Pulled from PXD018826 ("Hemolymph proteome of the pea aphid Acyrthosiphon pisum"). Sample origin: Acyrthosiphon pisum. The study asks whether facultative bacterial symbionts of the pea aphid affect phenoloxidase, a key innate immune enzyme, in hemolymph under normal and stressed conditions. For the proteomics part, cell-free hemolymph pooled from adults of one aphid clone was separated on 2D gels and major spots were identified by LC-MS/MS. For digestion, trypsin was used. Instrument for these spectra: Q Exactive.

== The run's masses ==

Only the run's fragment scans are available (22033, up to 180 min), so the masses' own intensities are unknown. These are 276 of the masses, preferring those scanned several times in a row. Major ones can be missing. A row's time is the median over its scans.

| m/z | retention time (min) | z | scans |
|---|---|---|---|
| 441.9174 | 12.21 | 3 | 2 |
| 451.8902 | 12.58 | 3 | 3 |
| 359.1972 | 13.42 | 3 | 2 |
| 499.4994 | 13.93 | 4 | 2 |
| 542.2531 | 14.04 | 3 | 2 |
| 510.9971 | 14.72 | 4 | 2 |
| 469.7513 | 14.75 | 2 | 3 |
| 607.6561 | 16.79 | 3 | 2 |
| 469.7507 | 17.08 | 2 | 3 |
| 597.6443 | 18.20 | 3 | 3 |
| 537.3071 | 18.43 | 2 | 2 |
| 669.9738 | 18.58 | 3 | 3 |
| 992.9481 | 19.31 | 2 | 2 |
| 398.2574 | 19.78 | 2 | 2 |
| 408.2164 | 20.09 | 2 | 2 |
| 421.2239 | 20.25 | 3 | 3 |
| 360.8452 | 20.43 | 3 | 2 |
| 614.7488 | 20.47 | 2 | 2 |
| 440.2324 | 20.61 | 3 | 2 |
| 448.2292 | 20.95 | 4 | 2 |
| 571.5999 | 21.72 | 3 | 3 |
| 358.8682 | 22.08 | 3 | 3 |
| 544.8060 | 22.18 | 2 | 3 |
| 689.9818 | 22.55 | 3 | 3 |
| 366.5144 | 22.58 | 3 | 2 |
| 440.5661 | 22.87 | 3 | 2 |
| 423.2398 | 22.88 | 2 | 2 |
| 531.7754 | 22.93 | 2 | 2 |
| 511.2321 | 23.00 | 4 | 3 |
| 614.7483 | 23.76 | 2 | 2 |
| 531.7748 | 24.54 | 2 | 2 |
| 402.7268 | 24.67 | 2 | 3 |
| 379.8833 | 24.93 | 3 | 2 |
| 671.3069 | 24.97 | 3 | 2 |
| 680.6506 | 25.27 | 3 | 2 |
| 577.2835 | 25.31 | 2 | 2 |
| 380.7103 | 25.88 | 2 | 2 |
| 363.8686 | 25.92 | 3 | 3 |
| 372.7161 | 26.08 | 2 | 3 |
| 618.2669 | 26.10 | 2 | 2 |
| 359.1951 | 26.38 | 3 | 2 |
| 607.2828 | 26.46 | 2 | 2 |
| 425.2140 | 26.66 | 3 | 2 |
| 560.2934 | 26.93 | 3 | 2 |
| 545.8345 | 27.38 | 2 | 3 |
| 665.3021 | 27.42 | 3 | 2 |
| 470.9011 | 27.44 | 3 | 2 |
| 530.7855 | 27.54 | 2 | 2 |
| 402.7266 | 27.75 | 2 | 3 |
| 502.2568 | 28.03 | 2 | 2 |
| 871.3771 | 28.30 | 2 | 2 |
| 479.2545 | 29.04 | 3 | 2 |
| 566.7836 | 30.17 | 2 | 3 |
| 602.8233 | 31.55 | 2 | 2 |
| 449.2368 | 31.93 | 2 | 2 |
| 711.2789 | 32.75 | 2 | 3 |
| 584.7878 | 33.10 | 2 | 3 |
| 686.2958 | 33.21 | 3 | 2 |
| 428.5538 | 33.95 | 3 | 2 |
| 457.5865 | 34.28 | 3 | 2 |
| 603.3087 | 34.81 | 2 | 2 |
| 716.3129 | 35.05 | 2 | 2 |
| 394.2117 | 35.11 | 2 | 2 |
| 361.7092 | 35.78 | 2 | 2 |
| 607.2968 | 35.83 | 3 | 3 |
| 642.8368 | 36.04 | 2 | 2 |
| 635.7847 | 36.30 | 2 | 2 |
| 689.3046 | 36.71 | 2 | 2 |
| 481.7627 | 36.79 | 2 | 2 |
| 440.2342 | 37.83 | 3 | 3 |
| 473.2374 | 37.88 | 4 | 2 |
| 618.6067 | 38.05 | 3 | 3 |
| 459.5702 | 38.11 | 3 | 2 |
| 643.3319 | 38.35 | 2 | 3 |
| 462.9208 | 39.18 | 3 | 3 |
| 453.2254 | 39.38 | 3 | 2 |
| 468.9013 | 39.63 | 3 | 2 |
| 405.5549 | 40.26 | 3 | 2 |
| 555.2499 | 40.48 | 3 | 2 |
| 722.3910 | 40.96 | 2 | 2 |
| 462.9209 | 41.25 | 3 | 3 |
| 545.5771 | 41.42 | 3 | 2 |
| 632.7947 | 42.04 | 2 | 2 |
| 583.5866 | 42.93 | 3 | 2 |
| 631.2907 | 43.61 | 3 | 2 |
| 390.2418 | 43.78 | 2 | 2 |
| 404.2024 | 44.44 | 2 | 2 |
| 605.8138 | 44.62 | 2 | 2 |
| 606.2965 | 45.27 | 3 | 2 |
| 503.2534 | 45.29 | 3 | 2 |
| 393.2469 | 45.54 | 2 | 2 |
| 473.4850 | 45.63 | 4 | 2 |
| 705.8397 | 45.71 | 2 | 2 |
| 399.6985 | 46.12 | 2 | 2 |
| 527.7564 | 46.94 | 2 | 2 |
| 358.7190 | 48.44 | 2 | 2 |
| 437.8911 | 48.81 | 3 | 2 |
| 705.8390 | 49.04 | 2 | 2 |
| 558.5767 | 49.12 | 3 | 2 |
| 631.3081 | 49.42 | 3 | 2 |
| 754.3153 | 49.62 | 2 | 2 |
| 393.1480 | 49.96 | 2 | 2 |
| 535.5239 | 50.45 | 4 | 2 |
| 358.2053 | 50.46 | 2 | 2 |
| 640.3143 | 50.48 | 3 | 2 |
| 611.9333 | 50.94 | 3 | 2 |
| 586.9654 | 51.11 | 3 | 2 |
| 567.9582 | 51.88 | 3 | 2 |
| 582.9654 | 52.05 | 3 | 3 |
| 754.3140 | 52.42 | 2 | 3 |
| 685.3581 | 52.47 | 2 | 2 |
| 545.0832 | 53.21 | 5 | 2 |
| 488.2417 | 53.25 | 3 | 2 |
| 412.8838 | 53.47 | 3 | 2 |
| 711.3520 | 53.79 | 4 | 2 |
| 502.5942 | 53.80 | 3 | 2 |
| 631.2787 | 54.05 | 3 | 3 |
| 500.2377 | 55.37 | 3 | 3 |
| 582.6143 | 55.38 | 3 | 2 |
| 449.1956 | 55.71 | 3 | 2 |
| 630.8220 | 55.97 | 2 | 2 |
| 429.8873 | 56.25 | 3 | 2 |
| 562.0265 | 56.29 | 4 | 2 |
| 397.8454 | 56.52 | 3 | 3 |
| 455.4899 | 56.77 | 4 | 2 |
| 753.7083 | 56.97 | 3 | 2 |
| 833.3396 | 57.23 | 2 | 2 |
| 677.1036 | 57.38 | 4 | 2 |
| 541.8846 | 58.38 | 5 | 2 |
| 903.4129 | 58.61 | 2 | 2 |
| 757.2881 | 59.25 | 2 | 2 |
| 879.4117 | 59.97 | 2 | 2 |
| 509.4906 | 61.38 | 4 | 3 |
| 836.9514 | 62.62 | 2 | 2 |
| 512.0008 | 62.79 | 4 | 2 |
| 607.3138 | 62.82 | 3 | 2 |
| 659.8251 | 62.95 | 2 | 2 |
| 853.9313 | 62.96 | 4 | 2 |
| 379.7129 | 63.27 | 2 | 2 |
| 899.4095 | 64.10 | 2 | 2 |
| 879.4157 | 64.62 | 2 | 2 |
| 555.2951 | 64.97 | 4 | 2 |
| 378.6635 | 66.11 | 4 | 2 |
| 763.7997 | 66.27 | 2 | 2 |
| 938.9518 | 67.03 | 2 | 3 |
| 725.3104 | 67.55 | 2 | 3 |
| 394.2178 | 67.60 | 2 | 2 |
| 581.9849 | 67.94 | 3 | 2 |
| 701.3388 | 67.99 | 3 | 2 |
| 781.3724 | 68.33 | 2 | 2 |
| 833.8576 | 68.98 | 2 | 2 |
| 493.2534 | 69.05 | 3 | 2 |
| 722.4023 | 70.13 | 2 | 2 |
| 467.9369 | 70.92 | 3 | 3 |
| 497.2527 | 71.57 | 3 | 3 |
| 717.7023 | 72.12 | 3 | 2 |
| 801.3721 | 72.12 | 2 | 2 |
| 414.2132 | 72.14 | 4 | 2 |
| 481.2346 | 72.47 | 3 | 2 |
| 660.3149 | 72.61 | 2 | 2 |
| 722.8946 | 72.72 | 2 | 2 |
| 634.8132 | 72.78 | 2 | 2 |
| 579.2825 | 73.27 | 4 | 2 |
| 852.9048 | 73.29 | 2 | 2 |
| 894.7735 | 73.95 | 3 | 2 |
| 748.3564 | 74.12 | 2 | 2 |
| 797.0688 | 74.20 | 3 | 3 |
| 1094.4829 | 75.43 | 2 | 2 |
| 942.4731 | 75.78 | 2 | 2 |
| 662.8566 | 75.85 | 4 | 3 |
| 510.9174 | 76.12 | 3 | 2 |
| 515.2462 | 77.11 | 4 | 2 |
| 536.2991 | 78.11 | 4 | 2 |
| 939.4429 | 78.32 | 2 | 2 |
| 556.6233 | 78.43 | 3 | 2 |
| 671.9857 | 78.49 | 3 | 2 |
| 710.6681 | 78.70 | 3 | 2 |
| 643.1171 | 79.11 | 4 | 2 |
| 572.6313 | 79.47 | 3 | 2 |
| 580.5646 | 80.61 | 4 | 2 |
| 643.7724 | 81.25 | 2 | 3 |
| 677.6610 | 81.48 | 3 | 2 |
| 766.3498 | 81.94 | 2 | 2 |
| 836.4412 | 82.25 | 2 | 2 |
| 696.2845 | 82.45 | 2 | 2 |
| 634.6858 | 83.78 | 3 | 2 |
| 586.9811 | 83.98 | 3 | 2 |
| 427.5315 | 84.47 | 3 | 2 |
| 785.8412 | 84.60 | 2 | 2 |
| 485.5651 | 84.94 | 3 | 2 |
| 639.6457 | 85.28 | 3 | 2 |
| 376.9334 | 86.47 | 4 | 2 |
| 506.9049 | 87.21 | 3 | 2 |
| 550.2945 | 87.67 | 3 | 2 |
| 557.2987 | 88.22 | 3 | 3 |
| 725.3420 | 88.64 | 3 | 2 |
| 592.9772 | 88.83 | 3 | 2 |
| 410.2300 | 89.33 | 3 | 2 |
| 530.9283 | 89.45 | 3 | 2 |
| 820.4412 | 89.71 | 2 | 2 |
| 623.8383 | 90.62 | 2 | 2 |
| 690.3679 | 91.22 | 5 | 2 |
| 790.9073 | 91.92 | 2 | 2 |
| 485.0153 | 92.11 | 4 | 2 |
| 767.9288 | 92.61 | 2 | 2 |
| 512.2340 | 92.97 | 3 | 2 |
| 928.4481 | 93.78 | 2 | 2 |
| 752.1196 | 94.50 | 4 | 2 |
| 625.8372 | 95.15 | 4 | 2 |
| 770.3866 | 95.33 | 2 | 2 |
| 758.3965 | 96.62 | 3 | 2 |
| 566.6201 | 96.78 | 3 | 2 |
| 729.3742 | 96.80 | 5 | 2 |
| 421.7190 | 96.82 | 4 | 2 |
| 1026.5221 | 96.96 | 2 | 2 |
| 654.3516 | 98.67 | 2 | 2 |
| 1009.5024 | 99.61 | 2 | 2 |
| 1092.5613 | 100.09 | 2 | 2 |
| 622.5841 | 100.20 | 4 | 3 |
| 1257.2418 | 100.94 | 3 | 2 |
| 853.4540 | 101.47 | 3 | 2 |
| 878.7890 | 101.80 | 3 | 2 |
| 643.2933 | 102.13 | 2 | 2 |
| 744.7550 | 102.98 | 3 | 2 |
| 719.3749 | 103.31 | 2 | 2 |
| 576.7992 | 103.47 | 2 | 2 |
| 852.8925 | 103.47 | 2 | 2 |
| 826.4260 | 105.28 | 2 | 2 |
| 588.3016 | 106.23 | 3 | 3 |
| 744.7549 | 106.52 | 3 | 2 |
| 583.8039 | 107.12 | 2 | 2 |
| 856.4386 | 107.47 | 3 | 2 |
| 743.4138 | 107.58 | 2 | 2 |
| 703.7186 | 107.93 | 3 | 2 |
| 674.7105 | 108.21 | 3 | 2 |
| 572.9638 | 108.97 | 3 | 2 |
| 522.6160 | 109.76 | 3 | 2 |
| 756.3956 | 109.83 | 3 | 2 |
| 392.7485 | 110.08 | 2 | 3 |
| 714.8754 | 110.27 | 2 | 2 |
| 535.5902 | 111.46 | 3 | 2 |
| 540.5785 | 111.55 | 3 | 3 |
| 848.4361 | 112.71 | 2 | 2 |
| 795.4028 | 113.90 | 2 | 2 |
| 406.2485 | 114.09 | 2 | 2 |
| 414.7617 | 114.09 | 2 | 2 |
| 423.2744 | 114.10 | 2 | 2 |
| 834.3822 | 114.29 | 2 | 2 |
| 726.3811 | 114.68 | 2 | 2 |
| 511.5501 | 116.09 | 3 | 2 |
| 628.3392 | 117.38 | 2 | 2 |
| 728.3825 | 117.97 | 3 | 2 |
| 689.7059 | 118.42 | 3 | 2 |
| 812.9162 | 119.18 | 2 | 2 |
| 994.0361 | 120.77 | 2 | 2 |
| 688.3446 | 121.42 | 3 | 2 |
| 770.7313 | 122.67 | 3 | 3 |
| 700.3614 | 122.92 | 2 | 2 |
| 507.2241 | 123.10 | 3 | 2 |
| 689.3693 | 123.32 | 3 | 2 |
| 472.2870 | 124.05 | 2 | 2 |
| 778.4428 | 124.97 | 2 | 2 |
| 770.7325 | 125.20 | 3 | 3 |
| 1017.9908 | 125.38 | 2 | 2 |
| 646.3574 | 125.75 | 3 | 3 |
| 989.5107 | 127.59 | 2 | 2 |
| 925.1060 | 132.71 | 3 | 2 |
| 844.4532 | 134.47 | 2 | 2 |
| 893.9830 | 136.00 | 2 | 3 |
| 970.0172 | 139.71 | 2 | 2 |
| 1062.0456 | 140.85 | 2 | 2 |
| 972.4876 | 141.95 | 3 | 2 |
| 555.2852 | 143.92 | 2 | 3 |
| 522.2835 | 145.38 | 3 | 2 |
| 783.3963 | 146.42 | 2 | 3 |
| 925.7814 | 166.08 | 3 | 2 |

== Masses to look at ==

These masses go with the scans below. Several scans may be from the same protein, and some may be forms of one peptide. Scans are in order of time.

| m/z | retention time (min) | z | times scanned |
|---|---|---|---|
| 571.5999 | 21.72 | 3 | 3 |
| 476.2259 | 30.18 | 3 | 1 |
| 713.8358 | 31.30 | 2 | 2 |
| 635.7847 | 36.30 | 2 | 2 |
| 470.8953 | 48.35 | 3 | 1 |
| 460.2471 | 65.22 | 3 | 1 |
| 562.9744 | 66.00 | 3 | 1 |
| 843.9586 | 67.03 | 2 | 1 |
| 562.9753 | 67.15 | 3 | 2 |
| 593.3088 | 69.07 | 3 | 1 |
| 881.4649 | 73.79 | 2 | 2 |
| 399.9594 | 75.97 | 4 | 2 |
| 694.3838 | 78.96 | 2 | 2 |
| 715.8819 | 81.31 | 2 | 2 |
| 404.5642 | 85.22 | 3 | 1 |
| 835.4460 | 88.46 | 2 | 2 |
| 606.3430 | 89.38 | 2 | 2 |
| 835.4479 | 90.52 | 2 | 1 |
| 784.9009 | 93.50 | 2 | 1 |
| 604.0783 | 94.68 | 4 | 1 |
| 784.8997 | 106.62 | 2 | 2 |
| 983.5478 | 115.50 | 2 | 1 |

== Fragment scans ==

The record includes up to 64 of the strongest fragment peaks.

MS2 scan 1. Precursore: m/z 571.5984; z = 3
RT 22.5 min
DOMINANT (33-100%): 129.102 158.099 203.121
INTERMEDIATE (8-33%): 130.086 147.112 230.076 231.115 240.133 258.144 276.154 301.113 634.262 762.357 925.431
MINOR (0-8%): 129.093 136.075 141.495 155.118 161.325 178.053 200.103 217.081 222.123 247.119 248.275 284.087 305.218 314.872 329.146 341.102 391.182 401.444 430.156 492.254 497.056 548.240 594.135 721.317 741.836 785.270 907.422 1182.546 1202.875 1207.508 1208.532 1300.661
Top hit: MVNDAEKYKNEDEK - confident, 99%
Assignments: 129.10 is y1-H2O | 130.09 is y1-NH3 | 136.08 is Y immonium | 147.11 is y1 | 203.12 is a2 | 230.08 is internal ND | 231.12 is b2 | 258.14 is y2-H2O | 276.15 is y2 | 301.11 is internal NDA | 329.15 is internal VND | 391.18 is y3 | 430.16 is internal NDAE | 634.26 is y5 | 741.84 is y12^2+ | 762.36 is y6 | 907.42 is y7-H2O | 925.43 is y7 | 1182.55 is y9

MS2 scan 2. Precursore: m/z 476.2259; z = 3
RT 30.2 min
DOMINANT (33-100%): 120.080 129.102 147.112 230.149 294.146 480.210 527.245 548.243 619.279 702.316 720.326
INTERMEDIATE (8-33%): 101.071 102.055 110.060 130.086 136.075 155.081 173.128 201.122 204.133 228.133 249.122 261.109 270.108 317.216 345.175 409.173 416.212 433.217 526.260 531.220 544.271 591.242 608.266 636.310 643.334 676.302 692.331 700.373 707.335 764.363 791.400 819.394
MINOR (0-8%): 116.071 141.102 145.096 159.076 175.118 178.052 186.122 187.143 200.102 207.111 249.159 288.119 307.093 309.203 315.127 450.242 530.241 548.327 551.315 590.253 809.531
Top hit: RFEDATVQADM[+15.9949]K - confident, 99%
Assignments: 101.07 is Q immonium | 102.06 is E immonium | 120.08 is F immonium | 129.10 is y1-H2O | 130.09 is y1-NH3 | 147.11 is y1 | 173.13 is internal TV-CO | 200.10 is internal QA | 201.12 is internal TV | 228.13 is internal VQ | 230.15 is y2-CH4SO | 270.11 is internal DAT-H2O | 288.12 is internal DAT | 294.15 is y2 | 315.13 is internal QAD | 345.18 is y3-CH4SO | 409.17 is y3 | 416.21 is y4-CH4SO | 433.22 is b3 | 480.21 is y4 | 531.22 is b4-NH3 | 544.27 is y5-CH4SO | 548.24 is b4 | 590.25 is y5-H2O | 591.24 is y5-NH3 | 608.27 is y5 | 619.28 is b5 | 643.33 is y6-CH4SO | 692.33 is a6 | 702.32 is b6-H2O | 707.34 is y6 | 720.33 is b6 | 791.40 is a7 | 819.39 is b7

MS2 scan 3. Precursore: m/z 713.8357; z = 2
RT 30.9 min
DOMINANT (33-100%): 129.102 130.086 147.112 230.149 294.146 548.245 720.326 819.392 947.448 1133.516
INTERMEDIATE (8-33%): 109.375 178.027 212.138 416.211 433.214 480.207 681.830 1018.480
The same neutral mass as scan 2, at another charge. Shared peaks include that scan's b3, b4, b6, b7, y1, y2 and y4.
Top hit: RFEDATVQADM[+15.9949]K - confident, 99%
Assignments: 129.10 is y1-H2O | 130.09 is y1-NH3 | 147.11 is y1 | 230.15 is y2-CH4SO | 294.15 is y2 | 416.21 is y4-CH4SO | 433.21 is b3 | 480.21 is y4 | 548.25 is b4 | 681.83 is p-CH4SO^2+ | 720.33 is b6 | 819.39 is b7 | 947.45 is b8 | 1018.48 is b9 | 1133.52 is b10

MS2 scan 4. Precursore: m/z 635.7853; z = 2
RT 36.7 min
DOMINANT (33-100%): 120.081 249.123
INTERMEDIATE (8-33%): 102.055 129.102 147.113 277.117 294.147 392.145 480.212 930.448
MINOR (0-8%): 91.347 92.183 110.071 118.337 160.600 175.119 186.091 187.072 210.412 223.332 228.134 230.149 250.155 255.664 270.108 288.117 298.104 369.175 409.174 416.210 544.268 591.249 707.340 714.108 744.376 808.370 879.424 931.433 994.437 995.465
Compared with scan 2, the neutral mass is about 156.10 Da lighter. The peaks in common include that scan's y1, y2, y3, y4 and y6. Moved by the same mass: that scan's b3 to 277.12 (b2 here), b4 to 392.15 (b3 here).
Top hit: FEDATVQADM[+15.9949]K - confident, 99%
Assignments: 102.06 is E immonium | 120.08 is F immonium | 129.10 is y1-H2O | 147.11 is y1 | 187.07 is internal DA | 228.13 is internal VQ | 230.15 is y2-CH4SO | 249.12 is a2 | 270.11 is internal DAT-H2O | 277.12 is b2 | 288.12 is internal DAT | 294.15 is y2 | 392.15 is b3 | 409.17 is y3 | 480.21 is y4 | 591.25 is y5-NH3 | 707.34 is y6 | 879.42 is y8 | 930.45 is y9-CH4SO

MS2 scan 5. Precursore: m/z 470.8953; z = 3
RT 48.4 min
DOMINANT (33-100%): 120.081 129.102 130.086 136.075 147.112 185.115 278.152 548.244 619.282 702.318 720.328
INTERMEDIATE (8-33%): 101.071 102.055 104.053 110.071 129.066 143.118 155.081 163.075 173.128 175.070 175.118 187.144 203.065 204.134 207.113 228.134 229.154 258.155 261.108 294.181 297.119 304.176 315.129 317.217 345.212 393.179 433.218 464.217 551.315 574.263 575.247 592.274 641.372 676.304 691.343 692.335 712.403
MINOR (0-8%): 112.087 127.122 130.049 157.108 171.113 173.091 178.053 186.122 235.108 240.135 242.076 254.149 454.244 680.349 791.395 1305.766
Compared with scan 2, this peptide measures about 15.99 Da lighter. Shared peaks include scan 2's b3, b4, b5, b6 and y1. Moved by the same mass: scan 2's y2 to 278.15, y3 to 393.18, y4 to 464.22, y5 to 592.27, y6 to 691.34.
Top hit: RFEDATVQADMK - confident, 99%
Assignments: 101.07 is Q immonium | 102.06 is E immonium | 104.05 is M immonium | 112.09 is R-NH3 immonium | 120.08 is F immonium | 129.10 is y1-H2O | 130.09 is y1-NH3 | 147.11 is y1 | 155.08 is internal AT-H2O | 173.09 is internal AT | 228.13 is internal VQ | 278.15 is y2 | 304.18 is b2 | 315.13 is internal QAD | 393.18 is y3 | 433.22 is b3 | 464.22 is y4 | 548.24 is b4 | 574.26 is y5-H2O | 575.25 is y5-NH3 | 592.27 is y5 | 619.28 is b5 | 691.34 is y6 | 692.34 is a6 | 702.32 is b6-H2O | 720.33 is b6

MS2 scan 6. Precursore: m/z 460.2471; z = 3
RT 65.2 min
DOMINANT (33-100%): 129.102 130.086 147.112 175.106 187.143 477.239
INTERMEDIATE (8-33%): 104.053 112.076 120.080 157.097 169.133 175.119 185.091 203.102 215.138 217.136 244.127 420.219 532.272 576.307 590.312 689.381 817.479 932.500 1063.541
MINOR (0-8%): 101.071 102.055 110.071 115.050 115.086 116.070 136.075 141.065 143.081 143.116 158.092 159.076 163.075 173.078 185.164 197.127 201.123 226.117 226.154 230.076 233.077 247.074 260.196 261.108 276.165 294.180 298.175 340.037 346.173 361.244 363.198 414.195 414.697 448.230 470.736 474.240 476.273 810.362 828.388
Top hit: TTIMDKVNDTIK - confident, 99%
Assignments: 104.05 is M immonium | 129.10 is y1-H2O | 130.09 is y1-NH3 | 147.11 is y1 | 175.11 is a2 | 185.09 is b2-H2O | 187.14 is internal TI-CO | 197.13 is internal TI-H2O | 203.10 is b2 | 215.14 is internal TI | 230.08 is internal ND | 244.13 is internal DK | 247.07 is internal MD | 260.20 is y2 | 298.18 is b3-H2O | 361.24 is y3 | 476.27 is y4 | 532.27 is y9^2+ | 590.31 is y5 | 689.38 is y6 | 817.48 is y7 | 932.50 is y8 | 1063.54 is y9

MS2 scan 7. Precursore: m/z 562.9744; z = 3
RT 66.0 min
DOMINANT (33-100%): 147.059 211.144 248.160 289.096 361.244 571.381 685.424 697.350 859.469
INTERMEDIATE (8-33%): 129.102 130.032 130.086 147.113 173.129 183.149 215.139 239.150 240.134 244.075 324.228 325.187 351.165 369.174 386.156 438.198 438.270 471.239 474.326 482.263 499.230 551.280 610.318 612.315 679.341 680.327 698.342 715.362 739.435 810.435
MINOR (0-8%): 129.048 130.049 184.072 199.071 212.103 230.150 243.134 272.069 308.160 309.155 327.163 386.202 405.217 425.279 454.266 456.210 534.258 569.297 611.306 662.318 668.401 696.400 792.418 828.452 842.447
Top hit: QKELESIC[+71.0371]NPIITK - confident, 99%
Assignments: 129.10 is y1-H2O | 130.09 is y1-NH3 | 147.11 is y1 | 183.15 is internal PI-CO | 211.14 is internal PI | 212.10 is internal NP | 215.14 is internal IT | 230.15 is y2-H2O | 239.15 is b2-H2O | 240.13 is b2-NH3 | 243.13 is internal EL | 248.16 is y2 | 289.10 is internal C[+71.0371]N | 324.23 is internal PII | 325.19 is internal NPI | 361.24 is y3 | 369.17 is b3-NH3 | 386.20 is b3 | 425.28 is internal PIIT | 438.27 is internal NPII | 474.33 is y4 | 482.26 is b4-NH3 | 499.23 is internal IC[+71.0371]NP | 571.38 is y5 | 610.32 is b5-H2O | 611.31 is b5-NH3 | 668.40 is y6-NH3 | 685.42 is y6 | 697.35 is b6-H2O | 715.36 is b6 | 810.44 is b7-H2O | 828.45 is b7 | 842.45 is y7-NH3 | 859.47 is y7

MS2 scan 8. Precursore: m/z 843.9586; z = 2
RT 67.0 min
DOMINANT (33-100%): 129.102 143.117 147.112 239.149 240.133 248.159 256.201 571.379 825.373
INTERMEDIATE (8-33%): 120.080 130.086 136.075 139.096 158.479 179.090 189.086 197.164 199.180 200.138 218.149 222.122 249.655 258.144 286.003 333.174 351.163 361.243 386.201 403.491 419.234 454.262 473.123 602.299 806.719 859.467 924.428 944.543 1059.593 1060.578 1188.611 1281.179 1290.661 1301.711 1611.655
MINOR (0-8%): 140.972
The same neutral mass as scan 7, at another charge. Recurring here: that scan's b3, y1, y2, y3, y5 and y7.
Top hit: QKELESIC[+71.0371]NPIITK - confident, 99%
Assignments: 129.10 is y1-H2O | 130.09 is y1-NH3 | 147.11 is y1 | 239.15 is b2-H2O | 240.13 is b2-NH3 | 248.16 is y2 | 361.24 is y3 | 386.20 is b3 | 571.38 is y5 | 859.47 is y7 | 1059.59 is y9 | 1188.61 is y10 | 1301.71 is y11

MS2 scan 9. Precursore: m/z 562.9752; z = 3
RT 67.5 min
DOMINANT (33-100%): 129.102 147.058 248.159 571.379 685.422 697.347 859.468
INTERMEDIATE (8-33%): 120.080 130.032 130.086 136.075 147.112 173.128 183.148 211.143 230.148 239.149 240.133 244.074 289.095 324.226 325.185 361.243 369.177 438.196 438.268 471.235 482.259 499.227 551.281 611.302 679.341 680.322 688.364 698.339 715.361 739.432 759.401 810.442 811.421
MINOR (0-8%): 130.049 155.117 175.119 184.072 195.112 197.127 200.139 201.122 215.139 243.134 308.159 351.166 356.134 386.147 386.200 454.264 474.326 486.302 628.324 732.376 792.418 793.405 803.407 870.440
The same neutral mass as scan 8, in a different charge state. Recurring here: scan 8's b3, y1, y2, y3, y5 and y7.
Top hit: QKELESIC[+71.0371]NPIITK - confident, 99%
Assignments: 120.08 is b2-H2O^2+ | 129.10 is y1-H2O | 130.09 is y1-NH3 | 147.11 is y1 | 173.13 is internal SI-CO | 183.15 is internal PI-CO | 197.13 is internal IT-H2O | 201.12 is internal SI | 211.14 is internal PI | 215.14 is internal IT | 230.15 is y2-H2O | 239.15 is b2-H2O | 240.13 is b2-NH3 | 243.13 is internal EL | 248.16 is y2 | 289.10 is internal C[+71.0371]N | 324.23 is internal PII | 325.19 is internal NPI | 361.24 is y3 | 369.18 is b3-NH3 | 386.15 is internal C[+71.0371]NP | 386.20 is b3 | 438.27 is internal NPII | 474.33 is y4 | 482.26 is b4-NH3 | 499.23 is internal IC[+71.0371]NP | 571.38 is y5 | 611.30 is b5-NH3 | 628.32 is b5 | 685.42 is y6 | 697.35 is b6-H2O | 698.34 is b6-NH3 | 715.36 is b6 | 811.42 is b7-NH3 | 859.47 is y7

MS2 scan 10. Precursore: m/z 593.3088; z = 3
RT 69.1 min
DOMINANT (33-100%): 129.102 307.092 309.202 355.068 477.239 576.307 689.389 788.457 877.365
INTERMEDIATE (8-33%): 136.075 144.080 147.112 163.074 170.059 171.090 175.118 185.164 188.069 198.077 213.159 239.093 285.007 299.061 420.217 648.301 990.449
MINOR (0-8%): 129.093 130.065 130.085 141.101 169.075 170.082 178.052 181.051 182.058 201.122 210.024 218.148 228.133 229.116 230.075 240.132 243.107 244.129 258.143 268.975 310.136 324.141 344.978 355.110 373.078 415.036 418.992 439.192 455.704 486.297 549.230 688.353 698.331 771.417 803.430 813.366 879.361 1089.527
Top hit: M[+15.9949]DKSAVNDIVLVGGSTR - confident, 99%
Assignments: 175.12 is y1 | 240.13 is internal SAV-H2O | 258.14 is internal SAV | 420.22 is y4 | 439.19 is b8^2+ | 477.24 is y5 | 549.23 is b5 | 576.31 is y6 | 648.30 is b6 | 689.39 is y7 | 788.46 is y8 | 813.37 is b8-CH4SO | 877.37 is b8 | 990.45 is b9 | 1089.53 is b10

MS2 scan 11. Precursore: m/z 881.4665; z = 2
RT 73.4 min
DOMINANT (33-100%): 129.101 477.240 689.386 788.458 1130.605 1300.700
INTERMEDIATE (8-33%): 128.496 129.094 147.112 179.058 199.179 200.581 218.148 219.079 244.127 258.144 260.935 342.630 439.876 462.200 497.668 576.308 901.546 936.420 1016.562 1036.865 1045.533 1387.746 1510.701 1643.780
Relative to scan 10, the neutral mass is about 15.99 Da lighter. The peaks in common include scan 10's y5, y6, y7 and y8.
Top hit: MDKSAVNDIVLVGGSTR - fairly confident, 90%
Assignments: 219.08 is a2 | 244.13 is internal DK | 258.14 is internal SAV | 462.20 is b4 | 477.24 is y5 | 576.31 is y6 | 689.39 is y7 | 788.46 is y8 | 901.55 is y9 | 1016.56 is y10 | 1130.61 is y11 | 1300.70 is y13 | 1387.75 is y14

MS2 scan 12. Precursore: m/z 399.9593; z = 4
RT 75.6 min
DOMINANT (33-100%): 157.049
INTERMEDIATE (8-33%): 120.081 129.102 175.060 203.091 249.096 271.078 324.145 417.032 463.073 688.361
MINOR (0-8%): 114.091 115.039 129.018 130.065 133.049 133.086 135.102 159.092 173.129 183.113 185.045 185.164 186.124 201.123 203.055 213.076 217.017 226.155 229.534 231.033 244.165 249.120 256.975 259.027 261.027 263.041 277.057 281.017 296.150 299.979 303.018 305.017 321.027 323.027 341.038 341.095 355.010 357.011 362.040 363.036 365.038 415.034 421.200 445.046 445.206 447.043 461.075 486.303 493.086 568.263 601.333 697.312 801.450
Top hit: HWPFEVISDGGKPK - confident, 99%
Assignments: 120.08 is F immonium | 129.10 is y1-H2O | 159.09 is W immonium | 226.16 is y2-H2O | 244.17 is y2 | 296.15 is a2 | 324.15 is b2 | 421.20 is b3 | 486.30 is y5 | 568.26 is b4 | 601.33 is y6 | 688.36 is y7 | 697.31 is b5 | 801.45 is y8

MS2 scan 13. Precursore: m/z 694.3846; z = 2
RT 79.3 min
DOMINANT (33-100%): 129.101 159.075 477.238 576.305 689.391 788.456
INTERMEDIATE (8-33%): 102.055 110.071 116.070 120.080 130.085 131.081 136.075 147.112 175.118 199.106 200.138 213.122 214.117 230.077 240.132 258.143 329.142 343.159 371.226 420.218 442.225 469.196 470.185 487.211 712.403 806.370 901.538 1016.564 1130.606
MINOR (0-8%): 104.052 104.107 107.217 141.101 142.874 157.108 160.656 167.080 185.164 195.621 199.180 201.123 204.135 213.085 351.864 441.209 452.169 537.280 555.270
Compared with scan 11, the neutral mass is about 374.16 Da lighter. Shared peaks include that scan's y5, y6, y7, y8, y9, y10 and y11.
Top hit: SAVNDIVLVGGSTR - fairly confident, 90%
Assignments: 131.08 is a2 | 157.11 is y1-H2O | 159.08 is b2 | 175.12 is y1 | 214.12 is internal VN | 230.08 is internal ND | 240.13 is b3-H2O | 258.14 is b3 | 329.14 is internal VND | 343.16 is internal NDI | 420.22 is y4 | 442.23 is internal VNDI | 469.20 is b5-H2O | 470.19 is b5-NH3 | 477.24 is y5 | 487.21 is b5 | 576.31 is y6 | 689.39 is y7 | 788.46 is y8 | 901.54 is y9 | 1016.56 is y10 | 1130.61 is y11

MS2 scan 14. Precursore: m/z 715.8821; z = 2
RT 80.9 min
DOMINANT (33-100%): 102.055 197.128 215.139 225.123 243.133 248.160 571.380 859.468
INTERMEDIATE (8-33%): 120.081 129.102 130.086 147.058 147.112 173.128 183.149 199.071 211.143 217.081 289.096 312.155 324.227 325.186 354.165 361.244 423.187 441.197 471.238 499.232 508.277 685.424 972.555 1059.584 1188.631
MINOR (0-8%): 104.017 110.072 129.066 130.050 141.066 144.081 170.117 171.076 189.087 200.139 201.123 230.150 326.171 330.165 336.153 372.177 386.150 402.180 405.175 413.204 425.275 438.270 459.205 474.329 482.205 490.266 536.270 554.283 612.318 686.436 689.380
Against scan 7, the neutral mass is about 256.15 Da lighter. Recurring here: scan 7's y1, y2, y3, y4, y5, y6 and y7. Moved by the same mass: that scan's b6 to 459.21 (b4 here).
Top hit: ELESIC[+71.0371]NPIITK - confident, 99%
Assignments: 102.06 is a1 | 129.10 is y1-H2O | 130.09 is y1-NH3 | 147.11 is y1 | 173.13 is internal SI-CO | 183.15 is internal PI-CO | 189.09 is internal ES-CO | 199.07 is internal ES-H2O | 201.12 is internal SI | 211.14 is internal PI | 215.14 is a2 | 217.08 is internal ES | 225.12 is b2-H2O | 230.15 is y2-H2O | 243.13 is b2 | 248.16 is y2 | 289.10 is internal C[+71.0371]N | 312.16 is internal LES-H2O | 324.23 is internal PII | 325.19 is internal NPI | 330.17 is internal LES | 354.17 is b3-H2O | 361.24 is y3 | 372.18 is b3 | 386.15 is internal C[+71.0371]NP | 402.18 is internal IC[+71.0371]N | 425.28 is internal PIIT | 438.27 is internal NPII | 441.20 is b4-H2O | 459.21 is b4 | 474.33 is y4 | 499.23 is internal IC[+71.0371]NP | 554.28 is b5-H2O | 571.38 is y5 | 685.42 is y6 | 859.47 is y7 | 972.56 is y8 | 1059.58 is y9 | 1188.63 is y10

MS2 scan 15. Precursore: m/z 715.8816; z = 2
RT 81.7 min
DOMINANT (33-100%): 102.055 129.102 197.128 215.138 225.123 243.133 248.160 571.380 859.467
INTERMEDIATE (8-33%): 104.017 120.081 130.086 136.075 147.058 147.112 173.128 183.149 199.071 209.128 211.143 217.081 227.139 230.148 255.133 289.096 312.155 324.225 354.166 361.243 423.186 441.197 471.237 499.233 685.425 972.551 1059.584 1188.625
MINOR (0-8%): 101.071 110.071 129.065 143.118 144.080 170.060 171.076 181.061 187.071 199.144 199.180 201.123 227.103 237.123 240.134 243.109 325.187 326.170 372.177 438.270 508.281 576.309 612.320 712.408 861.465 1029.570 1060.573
Same precursor as scan 14. Recurring here: that scan's y2, y3, y5, y6, y7, y8, y9 and y10.
Top hit: ELESIC[+71.0371]NPIITK - confident, 99%
Assignments: 102.06 is a1 | 129.10 is y1-H2O | 130.09 is y1-NH3 | 147.11 is y1 | 173.13 is internal SI-CO | 183.15 is internal PI-CO | 199.07 is internal ES-H2O | 201.12 is internal SI | 211.14 is internal PI | 215.14 is a2 | 217.08 is internal ES | 225.12 is b2-H2O | 230.15 is y2-H2O | 243.13 is b2 | 248.16 is y2 | 289.10 is internal C[+71.0371]N | 324.23 is internal PII | 325.19 is internal NPI | 354.17 is b3-H2O | 361.24 is y3 | 372.18 is b3 | 438.27 is internal NPII | 441.20 is b4-H2O | 499.23 is internal IC[+71.0371]NP | 571.38 is y5 | 685.43 is y6 | 859.47 is y7 | 972.55 is y8 | 1059.58 is y9 | 1188.63 is y10

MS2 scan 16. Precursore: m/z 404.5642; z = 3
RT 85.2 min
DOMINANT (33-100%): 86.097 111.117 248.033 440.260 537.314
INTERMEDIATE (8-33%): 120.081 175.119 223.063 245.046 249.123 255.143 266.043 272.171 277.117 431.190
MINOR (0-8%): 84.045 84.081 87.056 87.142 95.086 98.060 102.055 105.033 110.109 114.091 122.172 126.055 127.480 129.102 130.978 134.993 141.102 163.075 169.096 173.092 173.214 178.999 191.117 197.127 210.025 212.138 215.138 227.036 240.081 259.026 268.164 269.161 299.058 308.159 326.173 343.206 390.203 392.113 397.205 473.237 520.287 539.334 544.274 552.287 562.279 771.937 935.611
Top hit: FELTAIPPAPR - confident, 99%
Assignments: 84.05 is E-H2O immonium | 86.10 is L/I immonium | 102.06 is E immonium | 120.08 is F immonium | 141.10 is internal PA-CO | 169.10 is internal PA | 173.09 is internal TA | 175.12 is y1 | 197.13 is internal LT-H2O | 215.14 is internal LT | 249.12 is a2 | 255.14 is y2-NH3 | 269.16 is y5^2+ | 272.17 is y2 | 277.12 is b2 | 343.21 is y3 | 390.20 is b3 | 440.26 is y4 | 473.24 is b4-H2O | 520.29 is y5-NH3 | 537.31 is y5 | 544.27 is b5-H2O | 562.28 is b5

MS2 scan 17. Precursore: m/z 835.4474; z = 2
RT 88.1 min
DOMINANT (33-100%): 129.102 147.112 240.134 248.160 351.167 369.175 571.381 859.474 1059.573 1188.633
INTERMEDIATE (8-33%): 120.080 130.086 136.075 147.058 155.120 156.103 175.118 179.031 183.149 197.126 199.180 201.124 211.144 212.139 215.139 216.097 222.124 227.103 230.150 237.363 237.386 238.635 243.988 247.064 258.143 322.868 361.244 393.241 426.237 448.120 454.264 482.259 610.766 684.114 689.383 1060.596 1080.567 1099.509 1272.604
Relative to scan 7, this peptide measures about 17.02 Da lighter. Shared peaks include that scan's y1, y2, y3, y5 and y7. Shifted by that mass: that scan's b3 to 369.18.
Top hit: [-17.0265]-QKELESIC[+71.0371]NPIITK - confident, 99%
Assignments: 129.10 is y1-H2O | 130.09 is y1-NH3 | 147.11 is y1 | 183.15 is internal PI-CO | 197.13 is internal IT-H2O | 201.12 is internal SI | 211.14 is internal PI | 212.14 is a2 | 215.14 is internal IT | 222.12 is b2-H2O | 230.15 is y2-H2O | 240.13 is b2 | 248.16 is y2 | 258.14 is internal KE | 351.17 is b3-H2O | 361.24 is y3 | 369.18 is b3 | 454.26 is a4 | 482.26 is b4 | 571.38 is y5 | 859.47 is y7 | 1059.57 is y9 | 1099.51 is b9 | 1188.63 is y10

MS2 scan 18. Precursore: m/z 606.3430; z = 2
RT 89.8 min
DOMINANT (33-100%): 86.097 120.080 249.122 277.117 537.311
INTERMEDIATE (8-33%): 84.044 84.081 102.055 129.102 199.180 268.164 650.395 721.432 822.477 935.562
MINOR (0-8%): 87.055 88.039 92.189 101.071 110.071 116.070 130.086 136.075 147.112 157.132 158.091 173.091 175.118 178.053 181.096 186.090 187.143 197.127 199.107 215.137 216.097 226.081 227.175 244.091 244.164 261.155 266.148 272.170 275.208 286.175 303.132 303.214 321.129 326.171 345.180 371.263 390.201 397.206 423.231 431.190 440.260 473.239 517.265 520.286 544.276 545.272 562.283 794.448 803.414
The same neutral mass as scan 16, at another charge, but 5 min later. Shared peaks include that scan's b2, b3, b5, y1, y2, y4 and y5.
Top hit: FELTAIPPAPR - confident, 99%
Assignments: 84.04 is E-H2O immonium | 86.10 is L/I immonium | 102.06 is E immonium | 120.08 is F immonium | 158.09 is y1-NH3 | 173.09 is internal TA | 175.12 is y1 | 187.14 is internal LT-CO | 197.13 is internal LT-H2O | 215.14 is internal LT | 249.12 is a2 | 266.15 is internal PPA | 268.16 is internal LTA-H2O | 272.17 is y2 | 277.12 is b2 | 286.18 is internal LTA | 390.20 is b3 | 423.23 is y4-NH3 | 440.26 is y4 | 473.24 is b4-H2O | 520.29 is y5-NH3 | 537.31 is y5 | 544.28 is b5-H2O | 562.28 is b5 | 650.40 is y6 | 721.43 is y7 | 822.48 is y8 | 935.56 is y9

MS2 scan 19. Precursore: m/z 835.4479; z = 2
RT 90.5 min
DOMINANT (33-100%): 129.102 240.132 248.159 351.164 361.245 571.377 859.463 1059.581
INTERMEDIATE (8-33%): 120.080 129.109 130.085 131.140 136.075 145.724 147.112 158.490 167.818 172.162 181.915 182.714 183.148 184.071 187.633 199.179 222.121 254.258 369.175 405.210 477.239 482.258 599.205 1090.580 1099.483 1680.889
The same precursor as scan 17, but 2 min later. Recurring here: scan 17's b3, b4, y1, y2, y3, y5, y7 and y9.
Top hit: [-17.0265]-QKELESIC[+71.0371]NPIITK - confident, 99%
Assignments: 129.10 is y1-H2O | 130.09 is y1-NH3 | 147.11 is y1 | 222.12 is b2-H2O | 240.13 is b2 | 248.16 is y2 | 351.16 is b3-H2O | 361.25 is y3 | 369.18 is b3 | 482.26 is b4 | 571.38 is y5 | 859.46 is y7 | 1059.58 is y9

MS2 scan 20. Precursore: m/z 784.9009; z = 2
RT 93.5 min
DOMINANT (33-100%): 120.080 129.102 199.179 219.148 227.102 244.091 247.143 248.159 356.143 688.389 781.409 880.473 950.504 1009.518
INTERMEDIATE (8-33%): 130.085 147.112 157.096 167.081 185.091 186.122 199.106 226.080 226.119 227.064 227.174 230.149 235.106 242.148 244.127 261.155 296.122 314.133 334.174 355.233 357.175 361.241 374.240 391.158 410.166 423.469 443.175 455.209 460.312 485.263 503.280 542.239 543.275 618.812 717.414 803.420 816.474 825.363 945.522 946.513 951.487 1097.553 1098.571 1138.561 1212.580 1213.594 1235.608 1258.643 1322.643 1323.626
Top hit: VFSPEEVSSM[+15.9949]VLTK - confident, 99%
Assignments: 120.08 is F immonium | 129.10 is y1-H2O | 130.09 is y1-NH3 | 147.11 is y1 | 219.15 is a2 | 230.15 is y2-H2O | 247.14 is b2 | 248.16 is y2 | 296.12 is internal SPE-H2O | 314.13 is internal SPE | 334.17 is b3 | 356.14 is internal PEE | 361.24 is y3 | 443.18 is internal SPEE | 455.21 is internal PEEV | 460.31 is y4 | 542.24 is internal PEEVS | 717.41 is y7-CH4SO | 781.41 is y7 | 816.47 is y8-CH4SO | 880.47 is y8 | 945.52 is y9-CH4SO | 1009.52 is y9 | 1138.56 is y10 | 1235.61 is y11 | 1258.64 is y12-CH4SO | 1322.64 is y12

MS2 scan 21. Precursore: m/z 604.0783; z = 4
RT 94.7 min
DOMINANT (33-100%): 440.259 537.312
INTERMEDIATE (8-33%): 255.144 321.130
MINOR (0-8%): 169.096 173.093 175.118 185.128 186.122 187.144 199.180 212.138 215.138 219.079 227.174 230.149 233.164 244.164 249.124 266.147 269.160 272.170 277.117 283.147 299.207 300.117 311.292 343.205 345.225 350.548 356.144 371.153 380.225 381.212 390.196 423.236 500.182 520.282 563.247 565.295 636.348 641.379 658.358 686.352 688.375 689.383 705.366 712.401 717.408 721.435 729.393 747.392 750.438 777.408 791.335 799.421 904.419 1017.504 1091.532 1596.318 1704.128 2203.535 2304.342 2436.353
Against scan 18, this peptide measures about 1201.61 Da heavier. Recurring here: that scan's y1, y2, y4, y5 and y7.
Top hit: AM[+15.9949]TKDNNLLGKFELTAIPPAPR - confident, 99%
Assignments: 169.10 is internal PA | 173.09 is internal TA | 175.12 is y1 | 185.13 is internal AI | 186.12 is internal GK | 187.14 is internal LT-CO | 199.18 is internal LL-CO | 212.14 is internal TK-H2O | 215.14 is internal LT | 219.08 is b2 | 227.17 is internal LL | 230.15 is internal TK | 249.12 is internal FE-CO | 255.14 is y2-NH3 | 266.15 is internal PPA | 269.16 is y5^2+ | 272.17 is y2 | 277.12 is internal FE | 299.21 is internal LGK | 343.21 is y3 | 423.24 is y4-NH3 | 440.26 is y4 | 520.28 is y5-NH3 | 537.31 is y5 | 563.25 is b5 | 721.44 is y7 | 791.34 is b7 | 904.42 is b8 | 1017.50 is b9

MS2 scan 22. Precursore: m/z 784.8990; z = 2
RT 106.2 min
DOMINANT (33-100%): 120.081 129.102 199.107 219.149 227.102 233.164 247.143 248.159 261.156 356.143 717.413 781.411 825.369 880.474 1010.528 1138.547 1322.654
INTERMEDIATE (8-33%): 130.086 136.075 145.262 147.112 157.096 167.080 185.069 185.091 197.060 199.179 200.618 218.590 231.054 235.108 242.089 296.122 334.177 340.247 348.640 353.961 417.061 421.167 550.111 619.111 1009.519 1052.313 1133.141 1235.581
Same precursor as scan 20, but 13 min later. Recurring here: that scan's b3, y1, y2, y7, y8, y9, y10 and y12.
Top hit: VFSPEEVSSM[+15.9949]VLTK - confident, 99%
Assignments: 120.08 is F immonium | 129.10 is y1-H2O | 130.09 is y1-NH3 | 147.11 is y1 | 219.15 is a2 | 247.14 is b2 | 248.16 is y2 | 334.18 is b3 | 356.14 is internal PEE | 717.41 is y7-CH4SO | 781.41 is y7 | 880.47 is y8 | 1009.52 is y9 | 1010.53 is y9 isotope | 1138.55 is y10 | 1322.65 is y12

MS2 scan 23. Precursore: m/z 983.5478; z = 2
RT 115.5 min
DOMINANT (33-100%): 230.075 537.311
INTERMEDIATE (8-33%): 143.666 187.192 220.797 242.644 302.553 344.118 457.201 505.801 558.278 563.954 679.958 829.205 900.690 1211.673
Top hit: DNNLLGKFELTAIPPAPR - fairly confident, 90%
Assignments: 230.08 is b2 | 344.12 is b3 | 457.20 is b4 | 537.31 is y5 | 1211.67 is y11

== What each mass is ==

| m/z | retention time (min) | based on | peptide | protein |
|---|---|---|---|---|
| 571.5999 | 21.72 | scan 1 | MVNDAEKYKNEDEK | a variant or close relative of Heat shock 70 kDa protein cognate 4 (A0A8R2A6W2) |
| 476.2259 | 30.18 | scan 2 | RFEDATVQADM[+15.9949]K | a variant or close relative of Heat shock 70 kDa protein cognate 4 (A0A8R2A6W2) |
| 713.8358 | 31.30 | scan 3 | RFEDATVQADM[+15.9949]K | a variant or close relative of Heat shock 70 kDa protein cognate 4 (A0A8R2A6W2) |
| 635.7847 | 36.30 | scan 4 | FEDATVQADM[+15.9949]K | a variant or close relative of Heat shock 70 kDa protein cognate 4 (A0A8R2A6W2) |
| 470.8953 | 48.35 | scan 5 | RFEDATVQADMK | a variant or close relative of Heat shock 70 kDa protein cognate 4 (A0A8R2A6W2) |
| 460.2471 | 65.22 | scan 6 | TTIMDKVNDTIK | a variant or close relative of Heat shock 70 kDa protein cognate 4 (A0A8R2A6W2) |
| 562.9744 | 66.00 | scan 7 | QKELESIC[+71.0371]NPIITK | a variant or close relative of Heat shock 70 kDa protein cognate 4 (A0A8R2A6W2) |
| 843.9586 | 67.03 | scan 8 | QKELESIC[+71.0371]NPIITK | a variant or close relative of Heat shock 70 kDa protein cognate 4 (A0A8R2A6W2) |
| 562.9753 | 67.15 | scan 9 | QKELESIC[+71.0371]NPIITK | a variant or close relative of Heat shock 70 kDa protein cognate 4 (A0A8R2A6W2) |
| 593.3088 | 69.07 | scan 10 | M[+15.9949]DKSAVNDIVLVGGSTR | a variant or close relative of Heat shock 70 kDa protein cognate 4 (A0A8R2A6W2) |
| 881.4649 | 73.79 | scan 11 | MDKSAVNDIVLVGGSTR | a variant or close relative of Heat shock 70 kDa protein cognate 4 (A0A8R2A6W2) |
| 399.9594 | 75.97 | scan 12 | HWPFEVISDGGKPK | a variant or close relative of Heat shock 70 kDa protein cognate 4 (A0A8R2A6W2) |
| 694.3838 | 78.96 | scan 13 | SAVNDIVLVGGSTR | a variant or close relative of Heat shock 70 kDa protein cognate 4 (A0A8R2A6W2) |
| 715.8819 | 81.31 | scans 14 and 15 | ELESIC[+71.0371]NPIITK | a variant or close relative of Heat shock 70 kDa protein cognate 4 (A0A8R2A6W2) |
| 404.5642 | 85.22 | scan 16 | FELTAIPPAPR | a variant or close relative of Heat shock 70 kDa protein cognate 4 (A0A8R2A6W2) |
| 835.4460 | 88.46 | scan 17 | [-17.0265]-QKELESIC[+71.0371]NPIITK | a variant or close relative of Heat shock 70 kDa protein cognate 4 (A0A8R2A6W2) |
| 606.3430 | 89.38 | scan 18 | FELTAIPPAPR | a variant or close relative of Heat shock 70 kDa protein cognate 4 (A0A8R2A6W2) |
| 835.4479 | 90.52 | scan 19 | [-17.0265]-QKELESIC[+71.0371]NPIITK | a variant or close relative of Heat shock 70 kDa protein cognate 4 (A0A8R2A6W2) |
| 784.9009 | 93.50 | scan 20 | VFSPEEVSSM[+15.9949]VLTK | a variant or close relative of Heat shock 70 kDa protein cognate 4 (A0A8R2A6W2) |
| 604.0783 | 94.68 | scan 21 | AM[+15.9949]TKDNNLLGKFELTAIPPAPR | a variant or close relative of Heat shock 70 kDa protein cognate 4 (A0A8R2A6W2) |
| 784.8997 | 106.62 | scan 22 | VFSPEEVSSM[+15.9949]VLTK | a variant or close relative of Heat shock 70 kDa protein cognate 4 (A0A8R2A6W2) |
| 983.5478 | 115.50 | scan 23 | DNNLLGKFELTAIPPAPR | a variant or close relative of Heat shock 70 kDa protein cognate 4 (A0A8R2A6W2) |

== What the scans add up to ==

- Scans 1, 2, 3, 4, 5, 6, 7, 8, 9, 10, 11, 12, 13, 14, 15, 16, 17, 18, 19, 20, 21, 22 and 23: 13 peptides of Heat shock 70 kDa protein cognate 4 (A0A8R2A6W2) or of its close relatives.